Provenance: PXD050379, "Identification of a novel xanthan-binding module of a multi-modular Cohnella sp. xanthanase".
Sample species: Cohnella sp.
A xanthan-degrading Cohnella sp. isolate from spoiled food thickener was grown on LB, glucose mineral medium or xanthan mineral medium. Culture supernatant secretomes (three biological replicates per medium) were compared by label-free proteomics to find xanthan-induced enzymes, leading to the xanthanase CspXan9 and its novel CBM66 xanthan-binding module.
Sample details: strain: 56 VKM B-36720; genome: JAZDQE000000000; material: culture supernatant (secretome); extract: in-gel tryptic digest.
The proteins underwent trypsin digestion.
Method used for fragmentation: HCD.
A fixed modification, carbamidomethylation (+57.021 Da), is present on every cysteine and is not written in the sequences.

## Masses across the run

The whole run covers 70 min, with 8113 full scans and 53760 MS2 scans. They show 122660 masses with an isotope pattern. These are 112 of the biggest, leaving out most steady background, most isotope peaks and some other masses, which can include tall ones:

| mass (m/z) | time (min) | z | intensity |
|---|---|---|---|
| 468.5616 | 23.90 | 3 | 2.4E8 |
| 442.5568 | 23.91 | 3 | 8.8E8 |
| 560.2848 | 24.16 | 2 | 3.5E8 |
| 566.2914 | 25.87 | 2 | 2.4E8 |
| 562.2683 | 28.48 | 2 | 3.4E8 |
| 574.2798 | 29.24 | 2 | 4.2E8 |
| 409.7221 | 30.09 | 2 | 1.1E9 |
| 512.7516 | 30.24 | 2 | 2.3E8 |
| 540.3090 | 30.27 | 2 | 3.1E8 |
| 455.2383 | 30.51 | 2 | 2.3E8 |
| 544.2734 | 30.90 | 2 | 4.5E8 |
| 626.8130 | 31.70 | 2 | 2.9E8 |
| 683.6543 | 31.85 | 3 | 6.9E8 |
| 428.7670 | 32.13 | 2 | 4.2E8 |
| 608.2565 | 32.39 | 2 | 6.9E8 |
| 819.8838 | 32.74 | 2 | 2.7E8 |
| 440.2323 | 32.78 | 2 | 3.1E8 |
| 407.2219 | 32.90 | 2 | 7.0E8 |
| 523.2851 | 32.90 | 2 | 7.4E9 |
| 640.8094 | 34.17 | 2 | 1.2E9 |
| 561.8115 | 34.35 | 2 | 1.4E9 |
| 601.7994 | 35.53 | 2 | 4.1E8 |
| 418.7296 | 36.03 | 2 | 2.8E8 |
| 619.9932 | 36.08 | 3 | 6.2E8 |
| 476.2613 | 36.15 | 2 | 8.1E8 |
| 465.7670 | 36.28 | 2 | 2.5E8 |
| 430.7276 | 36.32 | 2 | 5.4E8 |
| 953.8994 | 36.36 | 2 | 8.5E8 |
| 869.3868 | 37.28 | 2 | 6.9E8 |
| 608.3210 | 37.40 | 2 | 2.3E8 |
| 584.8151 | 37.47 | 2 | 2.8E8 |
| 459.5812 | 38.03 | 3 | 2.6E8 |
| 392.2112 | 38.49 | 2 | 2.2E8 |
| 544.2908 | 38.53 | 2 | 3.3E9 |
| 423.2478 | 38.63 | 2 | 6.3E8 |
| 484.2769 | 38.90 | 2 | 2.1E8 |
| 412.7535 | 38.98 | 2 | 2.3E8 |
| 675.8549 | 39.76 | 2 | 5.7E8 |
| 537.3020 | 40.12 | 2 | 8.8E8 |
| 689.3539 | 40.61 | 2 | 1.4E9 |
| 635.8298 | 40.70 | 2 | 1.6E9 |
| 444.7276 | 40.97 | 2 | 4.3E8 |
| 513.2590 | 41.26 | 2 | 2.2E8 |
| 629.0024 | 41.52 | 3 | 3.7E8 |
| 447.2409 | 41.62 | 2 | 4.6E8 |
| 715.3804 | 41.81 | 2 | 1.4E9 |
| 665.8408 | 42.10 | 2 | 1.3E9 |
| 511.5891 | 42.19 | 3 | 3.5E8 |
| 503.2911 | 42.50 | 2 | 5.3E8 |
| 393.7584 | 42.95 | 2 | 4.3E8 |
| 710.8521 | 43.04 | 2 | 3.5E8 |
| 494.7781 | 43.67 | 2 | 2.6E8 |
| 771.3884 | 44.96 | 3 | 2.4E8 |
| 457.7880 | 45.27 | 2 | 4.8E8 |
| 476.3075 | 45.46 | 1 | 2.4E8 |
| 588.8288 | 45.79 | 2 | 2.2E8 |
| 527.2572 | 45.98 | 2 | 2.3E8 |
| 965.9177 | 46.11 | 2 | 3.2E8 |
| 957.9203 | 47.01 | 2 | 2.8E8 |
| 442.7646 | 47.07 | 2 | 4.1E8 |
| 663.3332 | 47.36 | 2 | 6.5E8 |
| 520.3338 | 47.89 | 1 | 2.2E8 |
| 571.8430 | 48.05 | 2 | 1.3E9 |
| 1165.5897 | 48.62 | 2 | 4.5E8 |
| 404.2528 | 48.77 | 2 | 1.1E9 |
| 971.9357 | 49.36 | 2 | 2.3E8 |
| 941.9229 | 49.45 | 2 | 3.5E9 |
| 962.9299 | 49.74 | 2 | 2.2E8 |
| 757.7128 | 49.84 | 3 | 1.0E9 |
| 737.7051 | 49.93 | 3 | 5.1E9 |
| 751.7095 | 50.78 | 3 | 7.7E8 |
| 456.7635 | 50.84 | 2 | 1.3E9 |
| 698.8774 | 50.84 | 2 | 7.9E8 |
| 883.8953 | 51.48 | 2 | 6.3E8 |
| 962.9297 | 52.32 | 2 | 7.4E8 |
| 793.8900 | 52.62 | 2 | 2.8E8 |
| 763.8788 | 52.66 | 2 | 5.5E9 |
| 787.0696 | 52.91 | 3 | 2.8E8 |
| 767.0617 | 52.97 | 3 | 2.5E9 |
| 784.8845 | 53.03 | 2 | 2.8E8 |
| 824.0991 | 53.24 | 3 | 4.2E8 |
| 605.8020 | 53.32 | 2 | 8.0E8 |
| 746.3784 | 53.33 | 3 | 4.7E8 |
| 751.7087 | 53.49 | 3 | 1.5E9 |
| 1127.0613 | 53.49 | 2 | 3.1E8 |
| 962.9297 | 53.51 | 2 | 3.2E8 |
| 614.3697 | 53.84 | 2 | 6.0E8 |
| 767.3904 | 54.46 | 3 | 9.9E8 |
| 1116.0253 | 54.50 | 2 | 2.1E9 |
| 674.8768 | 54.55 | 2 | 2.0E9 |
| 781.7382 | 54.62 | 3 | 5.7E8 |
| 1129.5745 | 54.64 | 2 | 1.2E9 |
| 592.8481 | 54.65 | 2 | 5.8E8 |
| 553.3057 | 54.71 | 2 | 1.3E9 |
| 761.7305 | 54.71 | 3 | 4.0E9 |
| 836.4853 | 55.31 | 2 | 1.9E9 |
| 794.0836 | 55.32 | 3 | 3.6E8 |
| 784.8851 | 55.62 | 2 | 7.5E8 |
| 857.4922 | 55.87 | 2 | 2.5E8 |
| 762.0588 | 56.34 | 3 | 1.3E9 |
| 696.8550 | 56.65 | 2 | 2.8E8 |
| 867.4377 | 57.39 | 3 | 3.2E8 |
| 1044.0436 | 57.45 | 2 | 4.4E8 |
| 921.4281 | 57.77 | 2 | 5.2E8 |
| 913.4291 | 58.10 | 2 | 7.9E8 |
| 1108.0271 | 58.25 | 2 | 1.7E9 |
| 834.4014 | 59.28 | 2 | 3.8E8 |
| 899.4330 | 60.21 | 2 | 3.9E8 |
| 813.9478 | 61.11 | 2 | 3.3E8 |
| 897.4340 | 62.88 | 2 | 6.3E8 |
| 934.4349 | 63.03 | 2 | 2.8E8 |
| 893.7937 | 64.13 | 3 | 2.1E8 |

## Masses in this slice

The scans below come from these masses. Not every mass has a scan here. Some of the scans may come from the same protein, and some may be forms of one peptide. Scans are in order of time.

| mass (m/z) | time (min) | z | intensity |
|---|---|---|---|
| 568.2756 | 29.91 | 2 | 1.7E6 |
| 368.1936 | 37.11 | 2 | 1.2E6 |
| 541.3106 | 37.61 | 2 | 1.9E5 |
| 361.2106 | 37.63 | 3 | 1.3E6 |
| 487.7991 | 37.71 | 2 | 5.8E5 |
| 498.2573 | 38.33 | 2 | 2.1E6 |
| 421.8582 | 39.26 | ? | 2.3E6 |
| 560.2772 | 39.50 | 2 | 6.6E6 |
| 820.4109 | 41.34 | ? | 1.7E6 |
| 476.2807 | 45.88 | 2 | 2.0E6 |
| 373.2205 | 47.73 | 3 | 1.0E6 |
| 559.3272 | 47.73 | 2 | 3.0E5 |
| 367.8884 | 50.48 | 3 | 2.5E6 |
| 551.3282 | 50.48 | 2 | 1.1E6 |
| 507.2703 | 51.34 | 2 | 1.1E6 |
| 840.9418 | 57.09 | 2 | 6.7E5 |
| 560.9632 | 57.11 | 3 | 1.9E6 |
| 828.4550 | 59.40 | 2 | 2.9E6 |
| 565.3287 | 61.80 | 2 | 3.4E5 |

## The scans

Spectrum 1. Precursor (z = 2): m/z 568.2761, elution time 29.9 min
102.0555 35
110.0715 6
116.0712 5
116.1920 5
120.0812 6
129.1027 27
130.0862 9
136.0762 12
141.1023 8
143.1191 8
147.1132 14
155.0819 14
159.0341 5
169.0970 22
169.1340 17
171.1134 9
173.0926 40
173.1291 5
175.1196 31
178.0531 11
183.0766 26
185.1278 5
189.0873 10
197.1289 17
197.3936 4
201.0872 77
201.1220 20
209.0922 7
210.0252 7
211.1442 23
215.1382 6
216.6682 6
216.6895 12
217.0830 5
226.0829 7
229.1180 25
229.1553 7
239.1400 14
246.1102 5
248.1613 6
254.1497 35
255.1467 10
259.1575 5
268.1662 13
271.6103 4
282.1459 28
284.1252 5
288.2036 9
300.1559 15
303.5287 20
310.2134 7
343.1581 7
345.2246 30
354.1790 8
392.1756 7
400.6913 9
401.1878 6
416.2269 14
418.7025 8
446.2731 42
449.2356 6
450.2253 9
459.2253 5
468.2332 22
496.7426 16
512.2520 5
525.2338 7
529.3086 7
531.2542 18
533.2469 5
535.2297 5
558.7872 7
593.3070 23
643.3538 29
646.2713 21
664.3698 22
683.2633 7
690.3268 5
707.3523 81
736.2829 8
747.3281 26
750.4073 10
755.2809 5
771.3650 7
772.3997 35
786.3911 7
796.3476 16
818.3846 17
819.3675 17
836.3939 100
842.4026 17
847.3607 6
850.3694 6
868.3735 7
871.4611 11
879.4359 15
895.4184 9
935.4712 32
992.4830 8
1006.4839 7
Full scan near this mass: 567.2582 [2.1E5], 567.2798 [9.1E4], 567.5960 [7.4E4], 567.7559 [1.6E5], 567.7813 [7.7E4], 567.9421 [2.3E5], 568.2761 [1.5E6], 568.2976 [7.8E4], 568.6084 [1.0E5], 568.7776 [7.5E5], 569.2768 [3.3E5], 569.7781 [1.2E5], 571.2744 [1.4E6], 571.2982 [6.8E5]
Plausible peptides:
1. EAVENM[+15.9949]TGLR - almost certain, 99%
Source protein: Alkaline shock protein 23 (KB449_15870, A0ABT6THZ8, Cohnella hashimotonis)
Assignments: 102.0555 a1; 143.1191 int AV-28; 171.1134 int AV; 173.0926 a2; 175.1196 y1; 183.0766 b2-18; 201.0872 b2; 201.1220 int VE-28; 229.1180 int VE; 282.1459 b3-18; 288.2036 y2; 300.1559 b3; 345.2246 y3; 354.1790 y6^2; 418.7025 y7^2; 446.2731 y4; 459.2253 y8-18^2; 468.2332 y8^2; 525.2338 b5-18; 529.3086 y5-64; 593.3070 y5; 643.3538 y6-64; 690.3268 y6-17; 707.3523 y6; 772.3997 y7-64; 818.3846 y7-18; 819.3675 y7-17; 836.3939 y7; 871.4611 y8-64; 935.4712 y8

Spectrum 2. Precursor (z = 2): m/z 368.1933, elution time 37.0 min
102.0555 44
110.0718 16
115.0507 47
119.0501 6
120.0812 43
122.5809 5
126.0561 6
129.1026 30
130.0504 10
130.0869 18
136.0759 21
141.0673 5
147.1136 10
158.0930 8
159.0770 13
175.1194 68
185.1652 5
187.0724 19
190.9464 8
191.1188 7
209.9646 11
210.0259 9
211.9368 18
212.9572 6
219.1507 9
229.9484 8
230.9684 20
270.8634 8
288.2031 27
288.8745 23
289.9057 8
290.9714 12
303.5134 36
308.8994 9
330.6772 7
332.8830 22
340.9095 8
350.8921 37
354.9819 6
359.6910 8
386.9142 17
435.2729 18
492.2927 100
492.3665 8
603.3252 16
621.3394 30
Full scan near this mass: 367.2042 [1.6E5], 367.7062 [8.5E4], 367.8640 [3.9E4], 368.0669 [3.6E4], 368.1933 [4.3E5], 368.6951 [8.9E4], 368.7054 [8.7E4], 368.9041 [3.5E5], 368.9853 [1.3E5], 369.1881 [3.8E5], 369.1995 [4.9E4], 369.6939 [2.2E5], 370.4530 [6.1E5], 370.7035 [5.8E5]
Plausible peptides:
1. GGEGFLR - about even, 45%
2. GGEGFIR - about even, 45%
I/L variants: identical fragment masses.
Source protein: Aminotransferase (DFP98_11885, A0A3D9IXJ4, Cohnella phaseoli)
Assignments for the first candidate: 102.0555 immonium E; 115.0507 b2; 120.0812 immonium F; 158.0930 y1-17; 159.0770 int GE-28; 175.1194 y1; 187.0724 int GE; 288.2031 y2; 330.6772 y6-18^2; 435.2729 y3; 492.2927 y4; 603.3252 y5-18; 621.3394 y5

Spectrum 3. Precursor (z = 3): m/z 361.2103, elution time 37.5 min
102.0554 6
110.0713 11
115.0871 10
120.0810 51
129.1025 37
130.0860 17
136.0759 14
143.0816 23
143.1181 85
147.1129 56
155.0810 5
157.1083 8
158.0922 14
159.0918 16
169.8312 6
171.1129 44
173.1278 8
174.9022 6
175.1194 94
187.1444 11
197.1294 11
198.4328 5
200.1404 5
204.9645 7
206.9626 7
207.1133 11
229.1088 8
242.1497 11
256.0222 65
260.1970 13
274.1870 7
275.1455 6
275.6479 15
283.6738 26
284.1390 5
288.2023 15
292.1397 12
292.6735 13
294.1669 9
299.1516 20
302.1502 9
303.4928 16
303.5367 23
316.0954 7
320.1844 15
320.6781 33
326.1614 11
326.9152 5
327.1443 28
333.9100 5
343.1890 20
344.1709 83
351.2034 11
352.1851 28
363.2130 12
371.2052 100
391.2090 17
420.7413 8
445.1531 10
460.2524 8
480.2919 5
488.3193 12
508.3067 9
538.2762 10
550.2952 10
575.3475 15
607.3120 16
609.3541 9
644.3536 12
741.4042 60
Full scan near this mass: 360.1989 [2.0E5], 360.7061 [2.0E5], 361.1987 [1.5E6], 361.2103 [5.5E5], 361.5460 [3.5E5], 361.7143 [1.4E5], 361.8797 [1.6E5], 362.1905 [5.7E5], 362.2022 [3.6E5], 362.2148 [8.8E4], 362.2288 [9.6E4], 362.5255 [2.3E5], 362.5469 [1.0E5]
Plausible peptides:
1. VAAVPGHVFGK - almost certain, 99%
Source protein: Aminotransferase (DFP98_11885, A0A3D9IXJ4, Cohnella phaseoli)
Assignments: 110.0713 immonium H; 120.0810 immonium F; 129.1025 y1-18; 130.0860 y1-17; 143.1181 a2; 147.1129 y1; 171.1129 b2; 242.1497 b3; 292.1397 int PGH; 294.1669 y5^2; 351.2034 y3; 371.2052 y7^2; 391.2090 int VPGH; 420.7413 y8^2; 538.2762 int PGHVF; 644.3536 y6; 741.4042 y7

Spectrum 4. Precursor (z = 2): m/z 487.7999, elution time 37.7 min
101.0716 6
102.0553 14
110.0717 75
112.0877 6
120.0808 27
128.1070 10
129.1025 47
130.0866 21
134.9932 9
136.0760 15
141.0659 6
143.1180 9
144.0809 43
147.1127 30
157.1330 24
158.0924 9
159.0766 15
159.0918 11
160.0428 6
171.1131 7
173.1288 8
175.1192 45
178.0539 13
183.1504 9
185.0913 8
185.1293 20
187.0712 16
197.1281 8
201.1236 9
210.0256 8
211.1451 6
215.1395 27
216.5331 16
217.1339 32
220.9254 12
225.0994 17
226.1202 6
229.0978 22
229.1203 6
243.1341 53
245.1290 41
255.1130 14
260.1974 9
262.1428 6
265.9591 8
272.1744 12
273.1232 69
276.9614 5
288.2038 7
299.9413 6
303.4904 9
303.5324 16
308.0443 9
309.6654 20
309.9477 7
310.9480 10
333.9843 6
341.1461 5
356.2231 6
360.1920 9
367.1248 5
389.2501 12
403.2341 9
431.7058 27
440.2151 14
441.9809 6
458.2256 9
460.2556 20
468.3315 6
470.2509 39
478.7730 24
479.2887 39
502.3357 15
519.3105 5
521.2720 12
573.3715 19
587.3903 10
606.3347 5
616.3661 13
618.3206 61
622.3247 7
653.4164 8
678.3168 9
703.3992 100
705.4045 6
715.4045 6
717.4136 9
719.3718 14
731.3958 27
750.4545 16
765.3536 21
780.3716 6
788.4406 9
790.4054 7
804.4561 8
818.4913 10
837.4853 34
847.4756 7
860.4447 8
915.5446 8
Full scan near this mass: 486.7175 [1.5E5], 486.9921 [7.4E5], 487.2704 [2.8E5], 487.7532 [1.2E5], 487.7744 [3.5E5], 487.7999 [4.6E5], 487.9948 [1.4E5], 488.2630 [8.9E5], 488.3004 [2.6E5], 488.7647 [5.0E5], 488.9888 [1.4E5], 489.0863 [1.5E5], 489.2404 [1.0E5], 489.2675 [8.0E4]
Plausible peptides:
1. RLVVQGFR - highly likely, 90%
Source protein: Aminotransferase (DFP98_11885, A0A3D9IXJ4, Cohnella phaseoli)
Assignments: 101.0716 immonium Q; 112.0877 immonium R-17; 120.0808 immonium F; 158.0924 y1-17; 175.1192 y1; 468.3315 b4; 479.2887 precursor-17^2; 606.3347 y5; 653.4164 b6; 705.4045 y6; 818.4913 y7

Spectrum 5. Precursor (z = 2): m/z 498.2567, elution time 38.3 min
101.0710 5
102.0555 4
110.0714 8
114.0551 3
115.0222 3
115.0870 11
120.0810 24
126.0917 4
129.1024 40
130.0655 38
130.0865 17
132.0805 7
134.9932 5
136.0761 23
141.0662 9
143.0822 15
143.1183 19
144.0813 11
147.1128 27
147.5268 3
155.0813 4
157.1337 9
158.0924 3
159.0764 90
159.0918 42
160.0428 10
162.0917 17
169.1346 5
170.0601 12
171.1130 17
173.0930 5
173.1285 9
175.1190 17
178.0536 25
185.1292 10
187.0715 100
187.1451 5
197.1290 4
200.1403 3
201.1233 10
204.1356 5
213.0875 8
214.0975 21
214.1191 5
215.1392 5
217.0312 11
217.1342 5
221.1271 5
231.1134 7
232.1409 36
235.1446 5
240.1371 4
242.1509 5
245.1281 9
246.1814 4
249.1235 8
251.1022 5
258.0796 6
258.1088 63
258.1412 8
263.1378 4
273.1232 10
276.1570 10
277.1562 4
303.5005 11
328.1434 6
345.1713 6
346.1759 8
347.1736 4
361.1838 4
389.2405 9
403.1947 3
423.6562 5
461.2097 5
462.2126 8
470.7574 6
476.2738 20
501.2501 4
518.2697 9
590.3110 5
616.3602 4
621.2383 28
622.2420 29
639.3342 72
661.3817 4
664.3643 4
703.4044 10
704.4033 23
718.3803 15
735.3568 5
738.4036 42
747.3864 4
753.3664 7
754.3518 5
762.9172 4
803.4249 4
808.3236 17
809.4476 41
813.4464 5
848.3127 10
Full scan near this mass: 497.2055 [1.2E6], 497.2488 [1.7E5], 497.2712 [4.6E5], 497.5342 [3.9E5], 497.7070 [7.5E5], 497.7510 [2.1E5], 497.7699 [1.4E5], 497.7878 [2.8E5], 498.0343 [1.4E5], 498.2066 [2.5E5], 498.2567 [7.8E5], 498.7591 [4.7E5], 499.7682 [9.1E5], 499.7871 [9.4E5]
Plausible peptides:
1. DAAVYSLEK - almost certain, 99%
Source protein: Aminotransferase (DFP98_11885, A0A3D9IXJ4, Cohnella phaseoli)
Assignments: 102.0555 immonium E; 129.1024 y1-18; 130.0865 y1-17; 136.0761 immonium Y; 147.1128 y1; 159.0764 a2; 187.0715 b2; 242.1509 int AAV; 258.1088 b3; 276.1570 y2; 389.2405 y3; 476.2738 y4; 639.3342 y5; 738.4036 y6; 809.4476 y7

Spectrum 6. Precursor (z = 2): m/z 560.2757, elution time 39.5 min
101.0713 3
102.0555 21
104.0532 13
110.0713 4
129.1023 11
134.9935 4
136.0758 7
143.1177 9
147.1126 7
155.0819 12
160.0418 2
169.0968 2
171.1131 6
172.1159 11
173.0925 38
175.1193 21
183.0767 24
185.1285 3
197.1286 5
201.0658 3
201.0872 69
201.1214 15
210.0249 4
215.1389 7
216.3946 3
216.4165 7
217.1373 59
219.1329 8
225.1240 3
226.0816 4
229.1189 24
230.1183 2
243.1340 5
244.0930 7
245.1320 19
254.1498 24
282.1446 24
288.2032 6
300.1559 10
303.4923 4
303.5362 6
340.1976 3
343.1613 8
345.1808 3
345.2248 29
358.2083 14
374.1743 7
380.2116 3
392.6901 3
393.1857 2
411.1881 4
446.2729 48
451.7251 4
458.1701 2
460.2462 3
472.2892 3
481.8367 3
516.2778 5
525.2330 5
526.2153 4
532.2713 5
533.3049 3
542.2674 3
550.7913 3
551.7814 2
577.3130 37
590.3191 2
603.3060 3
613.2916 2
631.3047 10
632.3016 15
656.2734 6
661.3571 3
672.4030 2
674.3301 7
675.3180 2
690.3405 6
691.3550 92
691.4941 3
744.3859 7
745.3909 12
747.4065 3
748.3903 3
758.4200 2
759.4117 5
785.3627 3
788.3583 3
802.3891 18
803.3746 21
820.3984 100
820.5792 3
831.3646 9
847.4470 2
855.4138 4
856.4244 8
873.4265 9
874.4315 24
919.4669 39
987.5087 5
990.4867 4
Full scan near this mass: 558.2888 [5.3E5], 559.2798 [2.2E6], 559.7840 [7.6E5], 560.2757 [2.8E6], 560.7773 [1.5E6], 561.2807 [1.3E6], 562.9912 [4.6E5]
Compared with scan 1, this peptide measures about 16.00 Da lighter. The peaks in common include that scan's b2, b3, y1, y2, y3 and y4. Moved by the same mass: scan 1's y5 to 577.3130, y6 to 691.3550, y7 to 820.3984, y8 to 919.4669.
Plausible peptides:
1. EAVENMTGLR - almost certain, 99%
Source protein: Alkaline shock protein 23 (KB449_15870, A0ABT6THZ8, Cohnella hashimotonis)
Assignments: 102.0555 a1; 104.0532 immonium M; 143.1177 int AV-28; 171.1131 int AV; 173.0925 a2; 175.1193 y1; 183.0767 b2-18; 201.0872 b2; 201.1214 int VE-28; 226.0816 int EN-18; 229.1189 int VE; 244.0930 int EN; 282.1446 b3-18; 288.2032 y2; 300.1559 b3; 343.1613 int VEN; 345.2248 y3; 411.1881 b4-18; 446.2729 y4; 451.7251 y8-17^2; 525.2330 b5-18; 526.2153 b5-17; 577.3130 y5; 656.2734 b6-18; 674.3301 y6-17; 691.3550 y6; 802.3891 y7-18; 803.3746 y7-17; 820.3984 y7; 919.4669 y8
Probable second peptide in the scan: MIELDGTPNK/2 at m/z 559.28, with 147.1126 y1; 245.1320 b2; 358.2083 y3; 374.1743 b3; 516.2778 y5; 631.3047 y6; 744.3859 y7; 873.4265 y8

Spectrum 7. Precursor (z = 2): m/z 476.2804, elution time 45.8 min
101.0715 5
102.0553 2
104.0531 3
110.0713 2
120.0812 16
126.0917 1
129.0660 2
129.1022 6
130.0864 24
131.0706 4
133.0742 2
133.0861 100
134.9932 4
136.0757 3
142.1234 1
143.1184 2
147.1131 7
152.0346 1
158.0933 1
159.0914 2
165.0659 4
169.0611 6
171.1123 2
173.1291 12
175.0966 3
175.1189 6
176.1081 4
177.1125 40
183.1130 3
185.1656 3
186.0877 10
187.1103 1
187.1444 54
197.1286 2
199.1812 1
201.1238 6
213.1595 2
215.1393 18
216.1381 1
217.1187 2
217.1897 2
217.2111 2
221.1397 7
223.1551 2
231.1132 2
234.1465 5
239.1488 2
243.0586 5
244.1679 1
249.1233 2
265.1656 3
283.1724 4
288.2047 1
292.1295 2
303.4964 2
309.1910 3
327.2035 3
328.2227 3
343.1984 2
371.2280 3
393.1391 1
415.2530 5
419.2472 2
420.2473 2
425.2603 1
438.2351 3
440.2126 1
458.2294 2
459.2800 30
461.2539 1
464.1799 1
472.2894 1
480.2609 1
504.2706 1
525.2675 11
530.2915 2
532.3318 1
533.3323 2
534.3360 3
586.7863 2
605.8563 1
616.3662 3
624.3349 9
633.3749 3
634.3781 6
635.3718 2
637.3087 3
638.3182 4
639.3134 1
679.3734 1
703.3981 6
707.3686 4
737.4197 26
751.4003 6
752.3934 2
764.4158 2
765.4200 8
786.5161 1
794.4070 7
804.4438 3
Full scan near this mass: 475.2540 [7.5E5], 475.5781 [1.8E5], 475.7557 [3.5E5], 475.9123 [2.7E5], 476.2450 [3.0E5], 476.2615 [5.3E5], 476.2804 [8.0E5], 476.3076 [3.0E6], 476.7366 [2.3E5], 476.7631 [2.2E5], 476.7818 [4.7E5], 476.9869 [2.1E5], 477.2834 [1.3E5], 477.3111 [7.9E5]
Plausible peptides:
1. TILVSGFSK - almost certain, 99%
Source protein: Aminotransferase (DFP98_11885, A0A3D9IXJ4, Cohnella phaseoli)
Assignments: 120.0812 immonium F; 129.1022 y1-18; 130.0864 y1-17; 147.1131 y1; 187.1444 a2; 197.1286 b2-18; 215.1393 b2; 217.1187 y2-17; 234.1465 y2; 292.1295 int SGF; 328.2227 b3; 438.2351 y4; 525.2675 y5; 624.3349 y6; 737.4197 y7

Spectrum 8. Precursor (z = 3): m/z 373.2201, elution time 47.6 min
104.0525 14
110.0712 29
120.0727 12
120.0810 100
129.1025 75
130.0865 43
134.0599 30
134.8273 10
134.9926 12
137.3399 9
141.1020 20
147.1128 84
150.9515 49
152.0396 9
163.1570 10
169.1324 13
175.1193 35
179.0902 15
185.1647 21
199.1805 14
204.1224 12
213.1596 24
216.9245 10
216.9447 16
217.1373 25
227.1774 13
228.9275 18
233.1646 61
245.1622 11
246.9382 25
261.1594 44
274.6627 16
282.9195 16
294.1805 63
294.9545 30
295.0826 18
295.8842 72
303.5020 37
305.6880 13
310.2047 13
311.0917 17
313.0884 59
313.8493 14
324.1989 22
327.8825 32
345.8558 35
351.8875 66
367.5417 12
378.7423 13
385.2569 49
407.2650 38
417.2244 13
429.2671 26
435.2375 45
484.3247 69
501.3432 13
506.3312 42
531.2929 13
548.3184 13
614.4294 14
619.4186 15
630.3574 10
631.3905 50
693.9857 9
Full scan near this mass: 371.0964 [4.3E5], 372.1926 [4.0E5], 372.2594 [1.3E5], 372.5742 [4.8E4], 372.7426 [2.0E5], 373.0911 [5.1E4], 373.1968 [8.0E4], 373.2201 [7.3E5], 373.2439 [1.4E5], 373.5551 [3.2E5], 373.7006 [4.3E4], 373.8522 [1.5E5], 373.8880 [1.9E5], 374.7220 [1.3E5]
Plausible peptides:
1. M[+15.9949]LTHIVLFK - almost certain, 99%
Source protein: Dabb family protein (KB449_17525, A0ABT6TLU5, Cohnella hashimotonis)
Assignments: 104.0525 immonium M; 110.0712 immonium H; 120.0810 immonium F; 129.1025 y1-18; 130.0865 y1-17; 147.1128 y1; 294.1805 y2; 351.8875 precursor-64^3; 367.5417 precursor-17^3; 378.7423 y6^2; 407.2650 y3; 429.2671 y7^2; 435.2375 b4-64; 506.3312 y4; 548.3184 b5-64; 619.4186 y5

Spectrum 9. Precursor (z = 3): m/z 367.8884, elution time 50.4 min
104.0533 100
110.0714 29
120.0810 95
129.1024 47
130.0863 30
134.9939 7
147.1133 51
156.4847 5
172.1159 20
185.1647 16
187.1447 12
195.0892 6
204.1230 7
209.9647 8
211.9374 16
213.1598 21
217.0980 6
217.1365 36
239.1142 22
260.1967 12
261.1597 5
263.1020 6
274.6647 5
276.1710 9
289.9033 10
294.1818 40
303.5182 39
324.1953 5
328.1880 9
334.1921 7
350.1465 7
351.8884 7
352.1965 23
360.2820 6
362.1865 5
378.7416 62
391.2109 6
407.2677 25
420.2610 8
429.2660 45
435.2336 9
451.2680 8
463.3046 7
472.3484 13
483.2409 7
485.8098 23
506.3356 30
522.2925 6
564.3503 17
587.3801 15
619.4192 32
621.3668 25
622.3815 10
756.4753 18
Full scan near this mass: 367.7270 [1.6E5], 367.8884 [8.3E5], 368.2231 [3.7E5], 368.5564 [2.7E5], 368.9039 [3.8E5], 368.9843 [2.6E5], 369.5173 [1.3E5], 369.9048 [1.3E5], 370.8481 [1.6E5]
Relative to scan 8, this peptide measures about 16.00 Da lighter. The peaks in common include that scan's y1, y2, y3, y4, y5, y6^2 and y7^2.
Plausible peptides:
1. MLTHIVLFK - almost certain, 99%
Source protein: Dabb family protein (KB449_17525, A0ABT6TLU5, Cohnella hashimotonis)
Assignments: 104.0533 immonium M; 110.0714 immonium H; 120.0810 immonium F; 129.1024 y1-18; 130.0863 y1-17; 147.1133 y1; 185.1647 int IV-28; 213.1598 int IV; 217.1365 a2; 239.1142 int TH; 261.1597 int LF; 276.1710 y2-18; 294.1818 y2; 352.1965 int LTH; 378.7416 y6^2; 407.2677 y3; 420.2610 y7-18^2; 429.2660 y7^2; 451.2680 int THIV; 463.3046 int HIVL; 483.2409 b4; 485.8098 y8^2; 506.3356 y4; 619.4192 y5; 756.4753 y6

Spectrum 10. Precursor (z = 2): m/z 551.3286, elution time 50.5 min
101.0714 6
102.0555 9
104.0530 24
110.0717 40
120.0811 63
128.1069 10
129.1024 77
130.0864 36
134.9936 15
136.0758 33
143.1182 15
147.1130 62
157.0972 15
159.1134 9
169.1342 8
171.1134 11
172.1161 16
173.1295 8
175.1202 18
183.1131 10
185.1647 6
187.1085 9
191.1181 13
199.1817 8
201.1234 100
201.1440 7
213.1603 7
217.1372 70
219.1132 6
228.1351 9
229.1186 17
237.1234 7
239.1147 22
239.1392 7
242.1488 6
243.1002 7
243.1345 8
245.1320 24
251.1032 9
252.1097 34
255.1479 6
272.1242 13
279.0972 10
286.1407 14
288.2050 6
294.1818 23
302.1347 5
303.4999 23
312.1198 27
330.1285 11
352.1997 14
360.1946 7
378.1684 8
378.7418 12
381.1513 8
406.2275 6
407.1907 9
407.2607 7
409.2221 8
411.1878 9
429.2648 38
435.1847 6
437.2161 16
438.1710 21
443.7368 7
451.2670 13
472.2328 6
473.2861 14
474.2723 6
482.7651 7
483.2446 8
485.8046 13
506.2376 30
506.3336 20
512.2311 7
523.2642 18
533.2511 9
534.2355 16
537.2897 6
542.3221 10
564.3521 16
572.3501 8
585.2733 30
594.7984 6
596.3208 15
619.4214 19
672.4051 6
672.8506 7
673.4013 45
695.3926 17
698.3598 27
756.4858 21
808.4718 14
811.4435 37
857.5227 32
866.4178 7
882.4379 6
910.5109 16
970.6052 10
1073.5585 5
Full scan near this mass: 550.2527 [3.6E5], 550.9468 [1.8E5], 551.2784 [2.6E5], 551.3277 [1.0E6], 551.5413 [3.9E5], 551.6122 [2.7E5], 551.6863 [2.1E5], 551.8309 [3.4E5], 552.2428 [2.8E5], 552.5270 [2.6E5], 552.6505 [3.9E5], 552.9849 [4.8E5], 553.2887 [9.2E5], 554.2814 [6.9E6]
Same neutral mass as scan 9, at another charge and at about the same time. The peaks in common include that scan's y2, y3, y4, y5, y6, y6^2, y7^2 and y8^2.
Plausible peptides:
1. MLTHIVLFK - almost certain, 99%
Source protein: Dabb family protein (KB449_17525, A0ABT6TLU5, Cohnella hashimotonis)
Assignments: 104.0530 immonium M; 110.0717 immonium H; 120.0811 immonium F; 129.1024 y1-18; 130.0864 y1-17; 147.1130 y1; 217.1372 a2; 245.1320 b2; 294.1818 y2; 352.1997 int LTH; 378.7418 y6^2; 407.2607 y3; 429.2648 y7^2; 451.2670 int THIV; 483.2446 b4; 485.8046 y8^2; 506.3336 y4; 542.3221 precursor-18^2; 596.3208 b5; 619.4214 y5; 695.3926 b6; 756.4858 y6; 808.4718 b7; 857.5227 y7; 970.6052 y8

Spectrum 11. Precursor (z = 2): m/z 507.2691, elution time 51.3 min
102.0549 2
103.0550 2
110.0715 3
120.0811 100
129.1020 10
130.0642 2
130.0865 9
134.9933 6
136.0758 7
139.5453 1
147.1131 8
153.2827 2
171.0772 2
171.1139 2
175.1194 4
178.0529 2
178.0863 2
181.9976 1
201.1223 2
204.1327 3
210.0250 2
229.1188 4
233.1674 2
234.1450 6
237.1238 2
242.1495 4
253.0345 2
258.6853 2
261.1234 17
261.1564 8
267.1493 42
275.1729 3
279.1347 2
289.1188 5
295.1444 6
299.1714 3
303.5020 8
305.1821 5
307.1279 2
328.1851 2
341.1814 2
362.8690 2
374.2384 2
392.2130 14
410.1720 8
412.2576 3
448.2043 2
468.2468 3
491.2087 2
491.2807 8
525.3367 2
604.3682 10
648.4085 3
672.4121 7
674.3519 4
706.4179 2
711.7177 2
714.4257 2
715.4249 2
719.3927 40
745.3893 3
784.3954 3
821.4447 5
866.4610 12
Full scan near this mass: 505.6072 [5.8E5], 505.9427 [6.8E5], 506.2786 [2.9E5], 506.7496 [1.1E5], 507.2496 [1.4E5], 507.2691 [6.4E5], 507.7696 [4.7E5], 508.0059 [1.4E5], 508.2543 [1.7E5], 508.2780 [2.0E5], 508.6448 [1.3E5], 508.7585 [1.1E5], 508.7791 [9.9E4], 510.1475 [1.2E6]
Plausible peptides:
1. FFDLVSASK - almost certain, 99%
Source protein: Aminotransferase (DFP98_11885, A0A3D9IXJ4, Cohnella phaseoli)
Assignments: 120.0811 immonium F; 129.1020 y1-18; 130.0865 y1-17; 147.1131 y1; 201.1223 int DL-28; 229.1188 int DL; 234.1450 y2; 267.1493 a2; 295.1444 b2; 305.1821 y3; 328.1851 int DLV; 392.2130 y4; 410.1720 b3; 491.2807 y5; 604.3682 y6; 719.3927 y7; 866.4610 y8

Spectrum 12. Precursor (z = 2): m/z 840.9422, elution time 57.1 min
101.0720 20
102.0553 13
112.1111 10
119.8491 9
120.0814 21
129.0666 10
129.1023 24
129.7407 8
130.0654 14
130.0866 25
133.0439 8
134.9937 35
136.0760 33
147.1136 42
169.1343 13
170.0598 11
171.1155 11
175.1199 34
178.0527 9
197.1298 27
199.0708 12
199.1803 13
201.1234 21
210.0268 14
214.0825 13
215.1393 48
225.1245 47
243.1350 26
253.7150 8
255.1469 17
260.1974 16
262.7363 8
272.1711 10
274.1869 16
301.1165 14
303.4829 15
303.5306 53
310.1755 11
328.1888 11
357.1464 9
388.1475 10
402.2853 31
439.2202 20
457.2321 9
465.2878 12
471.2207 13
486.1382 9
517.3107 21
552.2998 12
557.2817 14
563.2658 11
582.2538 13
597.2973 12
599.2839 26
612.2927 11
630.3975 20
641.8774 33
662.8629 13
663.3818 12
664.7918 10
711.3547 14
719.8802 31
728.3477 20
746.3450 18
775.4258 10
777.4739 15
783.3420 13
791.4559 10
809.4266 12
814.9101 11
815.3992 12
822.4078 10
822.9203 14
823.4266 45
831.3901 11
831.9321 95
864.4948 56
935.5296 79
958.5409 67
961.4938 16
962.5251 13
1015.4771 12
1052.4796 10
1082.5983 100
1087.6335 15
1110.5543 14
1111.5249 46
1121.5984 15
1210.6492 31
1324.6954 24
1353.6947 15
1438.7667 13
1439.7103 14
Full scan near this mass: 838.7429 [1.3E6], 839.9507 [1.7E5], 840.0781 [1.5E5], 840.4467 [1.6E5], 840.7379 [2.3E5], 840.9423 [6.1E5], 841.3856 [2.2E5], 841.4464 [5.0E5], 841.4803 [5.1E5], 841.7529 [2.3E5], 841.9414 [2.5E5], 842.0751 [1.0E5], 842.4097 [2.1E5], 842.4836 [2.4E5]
Plausible peptides:
1. [+27.9949]-TLNNQFASFIDKVR - highly likely, 85%
Assignments: 101.0720 immonium Q; 102.0553 a1; 120.0814 immonium F; 175.1199 y1; 215.1393 a2; 225.1245 b2-18; 243.1350 b2; 274.1869 y2; 402.2853 y3; 471.2207 b4; 517.3107 y4; 582.2538 b5-17; 599.2839 b5; 630.3975 y5; 662.8629 y11^2; 711.3547 y12-17^2; 719.8802 y12^2; 728.3477 b6-18; 746.3450 b6; 777.4739 y6; 831.9321 precursor-18^2; 864.4948 y7; 935.5296 y8; 1082.5983 y9; 1210.6492 y10; 1324.6954 y11; 1438.7667 y12

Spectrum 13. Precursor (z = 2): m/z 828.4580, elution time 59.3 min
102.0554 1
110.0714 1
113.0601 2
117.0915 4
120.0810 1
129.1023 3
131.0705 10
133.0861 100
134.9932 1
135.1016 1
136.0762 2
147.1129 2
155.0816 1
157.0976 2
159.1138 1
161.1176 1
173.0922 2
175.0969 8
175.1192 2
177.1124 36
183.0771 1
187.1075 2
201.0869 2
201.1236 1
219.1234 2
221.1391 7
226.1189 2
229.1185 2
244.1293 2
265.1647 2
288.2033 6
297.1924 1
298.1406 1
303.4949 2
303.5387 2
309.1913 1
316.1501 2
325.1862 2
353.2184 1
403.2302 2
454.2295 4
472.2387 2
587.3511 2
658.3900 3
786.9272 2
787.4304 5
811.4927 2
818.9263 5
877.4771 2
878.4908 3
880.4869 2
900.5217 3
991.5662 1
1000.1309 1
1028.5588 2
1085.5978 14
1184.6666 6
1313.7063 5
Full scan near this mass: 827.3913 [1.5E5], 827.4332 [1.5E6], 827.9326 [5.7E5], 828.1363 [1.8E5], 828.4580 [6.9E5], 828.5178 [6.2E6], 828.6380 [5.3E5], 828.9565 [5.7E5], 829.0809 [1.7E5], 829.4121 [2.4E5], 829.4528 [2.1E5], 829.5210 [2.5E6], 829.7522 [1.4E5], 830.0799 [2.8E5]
Plausible peptides:
1. GVSVEVGQLEAAIDLR - highly likely, 90%
Source protein: Alkaline shock protein 23 (KB449_15870, A0ABT6THZ8, Cohnella hashimotonis)
Assignments: 102.0554 immonium E; 129.1023 a2; 157.0976 b2; 175.1192 y1; 226.1189 b3-18; 244.1293 b3; 288.2033 y2; 298.1406 int SVE-18; 316.1501 int SVE; 325.1862 b4-18; 403.2302 y3; 454.2295 b5-18; 472.2387 b5; 587.3511 y5; 658.3900 y6; 787.4304 y7; 900.5217 y8; 1085.5978 y10; 1184.6666 y11; 1313.7063 y12

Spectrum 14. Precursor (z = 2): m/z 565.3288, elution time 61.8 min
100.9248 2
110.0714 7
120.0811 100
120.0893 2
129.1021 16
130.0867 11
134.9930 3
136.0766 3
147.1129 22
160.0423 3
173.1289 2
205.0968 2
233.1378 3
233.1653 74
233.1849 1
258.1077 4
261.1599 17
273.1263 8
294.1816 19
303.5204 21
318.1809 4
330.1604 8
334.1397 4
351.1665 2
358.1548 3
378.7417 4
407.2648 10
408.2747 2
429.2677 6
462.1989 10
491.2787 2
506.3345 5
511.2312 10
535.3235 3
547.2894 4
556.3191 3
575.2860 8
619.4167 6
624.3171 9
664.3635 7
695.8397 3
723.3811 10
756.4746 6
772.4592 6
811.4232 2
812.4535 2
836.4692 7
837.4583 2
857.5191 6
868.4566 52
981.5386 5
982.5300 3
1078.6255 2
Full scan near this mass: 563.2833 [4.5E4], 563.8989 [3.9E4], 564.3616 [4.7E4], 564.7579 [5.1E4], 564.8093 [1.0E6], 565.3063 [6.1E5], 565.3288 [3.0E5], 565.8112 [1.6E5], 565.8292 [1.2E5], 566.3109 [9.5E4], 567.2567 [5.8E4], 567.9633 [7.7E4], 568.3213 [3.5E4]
Against scan 9, this peptide measures about 28.00 Da heavier. Shared peaks include scan 9's y1, y2, y3, y4, y5, y6, y6^2 and y7^2. Moved by the same mass: that scan's b4 to 511.2312.
Plausible peptides:
1. [+27.9949]-MLTHIVLFK - highly likely, 85%
Source protein: Dabb family protein (KB449_17525, A0ABT6TLU5, Cohnella hashimotonis)
Assignments: 110.0714 immonium H; 120.0811 immonium F; 129.1021 y1-18; 130.0867 y1-17; 147.1129 y1; 160.0423 b1; 233.1653 int LF-28; 261.1599 int LF; 273.1263 b2; 294.1816 y2; 378.7417 y6^2; 407.2648 y3; 429.2677 y7^2; 506.3345 y4; 511.2312 b4; 556.3191 precursor-18^2; 619.4167 y5; 624.3171 b5; 723.3811 b6; 756.4746 y6; 836.4692 b7; 857.5191 y7

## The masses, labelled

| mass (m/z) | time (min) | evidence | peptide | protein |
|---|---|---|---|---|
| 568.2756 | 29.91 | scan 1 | EAVENM[+15.9949]TGLR | Alkaline shock protein 23 (A0ABT6THZ8) |
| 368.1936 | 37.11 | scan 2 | GGEGFLR (I or L uncertain) | Aminotransferase (A0A3D9IXJ4) |
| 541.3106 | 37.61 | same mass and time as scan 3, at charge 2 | VAAVPGHVFGK | Aminotransferase (A0A3D9IXJ4) |
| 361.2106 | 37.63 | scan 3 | VAAVPGHVFGK | Aminotransferase (A0A3D9IXJ4) |
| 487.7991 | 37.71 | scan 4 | RLVVQGFR | Aminotransferase (A0A3D9IXJ4) |
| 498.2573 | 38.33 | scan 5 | DAAVYSLEK | Aminotransferase (A0A3D9IXJ4) |
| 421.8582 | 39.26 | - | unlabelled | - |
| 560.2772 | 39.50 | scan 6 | EAVENMTGLR | Alkaline shock protein 23 (A0ABT6THZ8) |
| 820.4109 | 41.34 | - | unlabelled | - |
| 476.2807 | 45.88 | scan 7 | TILVSGFSK | Aminotransferase (A0A3D9IXJ4) |
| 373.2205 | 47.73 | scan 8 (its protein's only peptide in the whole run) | M[+15.9949]LTHIVLFK | Dabb family protein (A0ABT6TLU5) (rests on one peptide) |
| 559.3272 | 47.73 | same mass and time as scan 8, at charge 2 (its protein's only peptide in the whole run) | M[+15.9949]LTHIVLFK | Dabb family protein (A0ABT6TLU5) (rests on one peptide) |
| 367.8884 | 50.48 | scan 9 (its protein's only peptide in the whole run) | MLTHIVLFK | Dabb family protein (A0ABT6TLU5) (rests on one peptide) |
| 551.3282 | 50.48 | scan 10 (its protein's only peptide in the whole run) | MLTHIVLFK | Dabb family protein (A0ABT6TLU5) (rests on one peptide) |
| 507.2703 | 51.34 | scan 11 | FFDLVSASK | Aminotransferase (A0A3D9IXJ4) |
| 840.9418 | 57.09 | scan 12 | [+27.9949]-TLNNQFASFIDKVR | - |
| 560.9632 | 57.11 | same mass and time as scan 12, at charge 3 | [+27.9949]-TLNNQFASFIDKVR | - |
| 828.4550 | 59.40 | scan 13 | GVSVEVGQLEAAIDLR | Alkaline shock protein 23 (A0ABT6THZ8) |
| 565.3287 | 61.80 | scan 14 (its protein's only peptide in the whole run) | [+27.9949]-MLTHIVLFK | Dabb family protein (A0ABT6TLU5) (rests on one peptide) |

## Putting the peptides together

- Scans 1, 6 and 13: 2 peptides of Alkaline shock protein 23 (KB449_15870, A0ABT6THZ8, Cohnella hashimotonis). These scans cover residues 54-69 and 91-100 of its 130 residues.
- Scans 2, 3, 4, 5, 7 and 11: 6 peptides of Aminotransferase (DFP98_11885, A0A3D9IXJ4, Cohnella phaseoli). These scans cover residues 40-48, 70-78, 248-256, 321-328 and 367-384 of its 409 residues.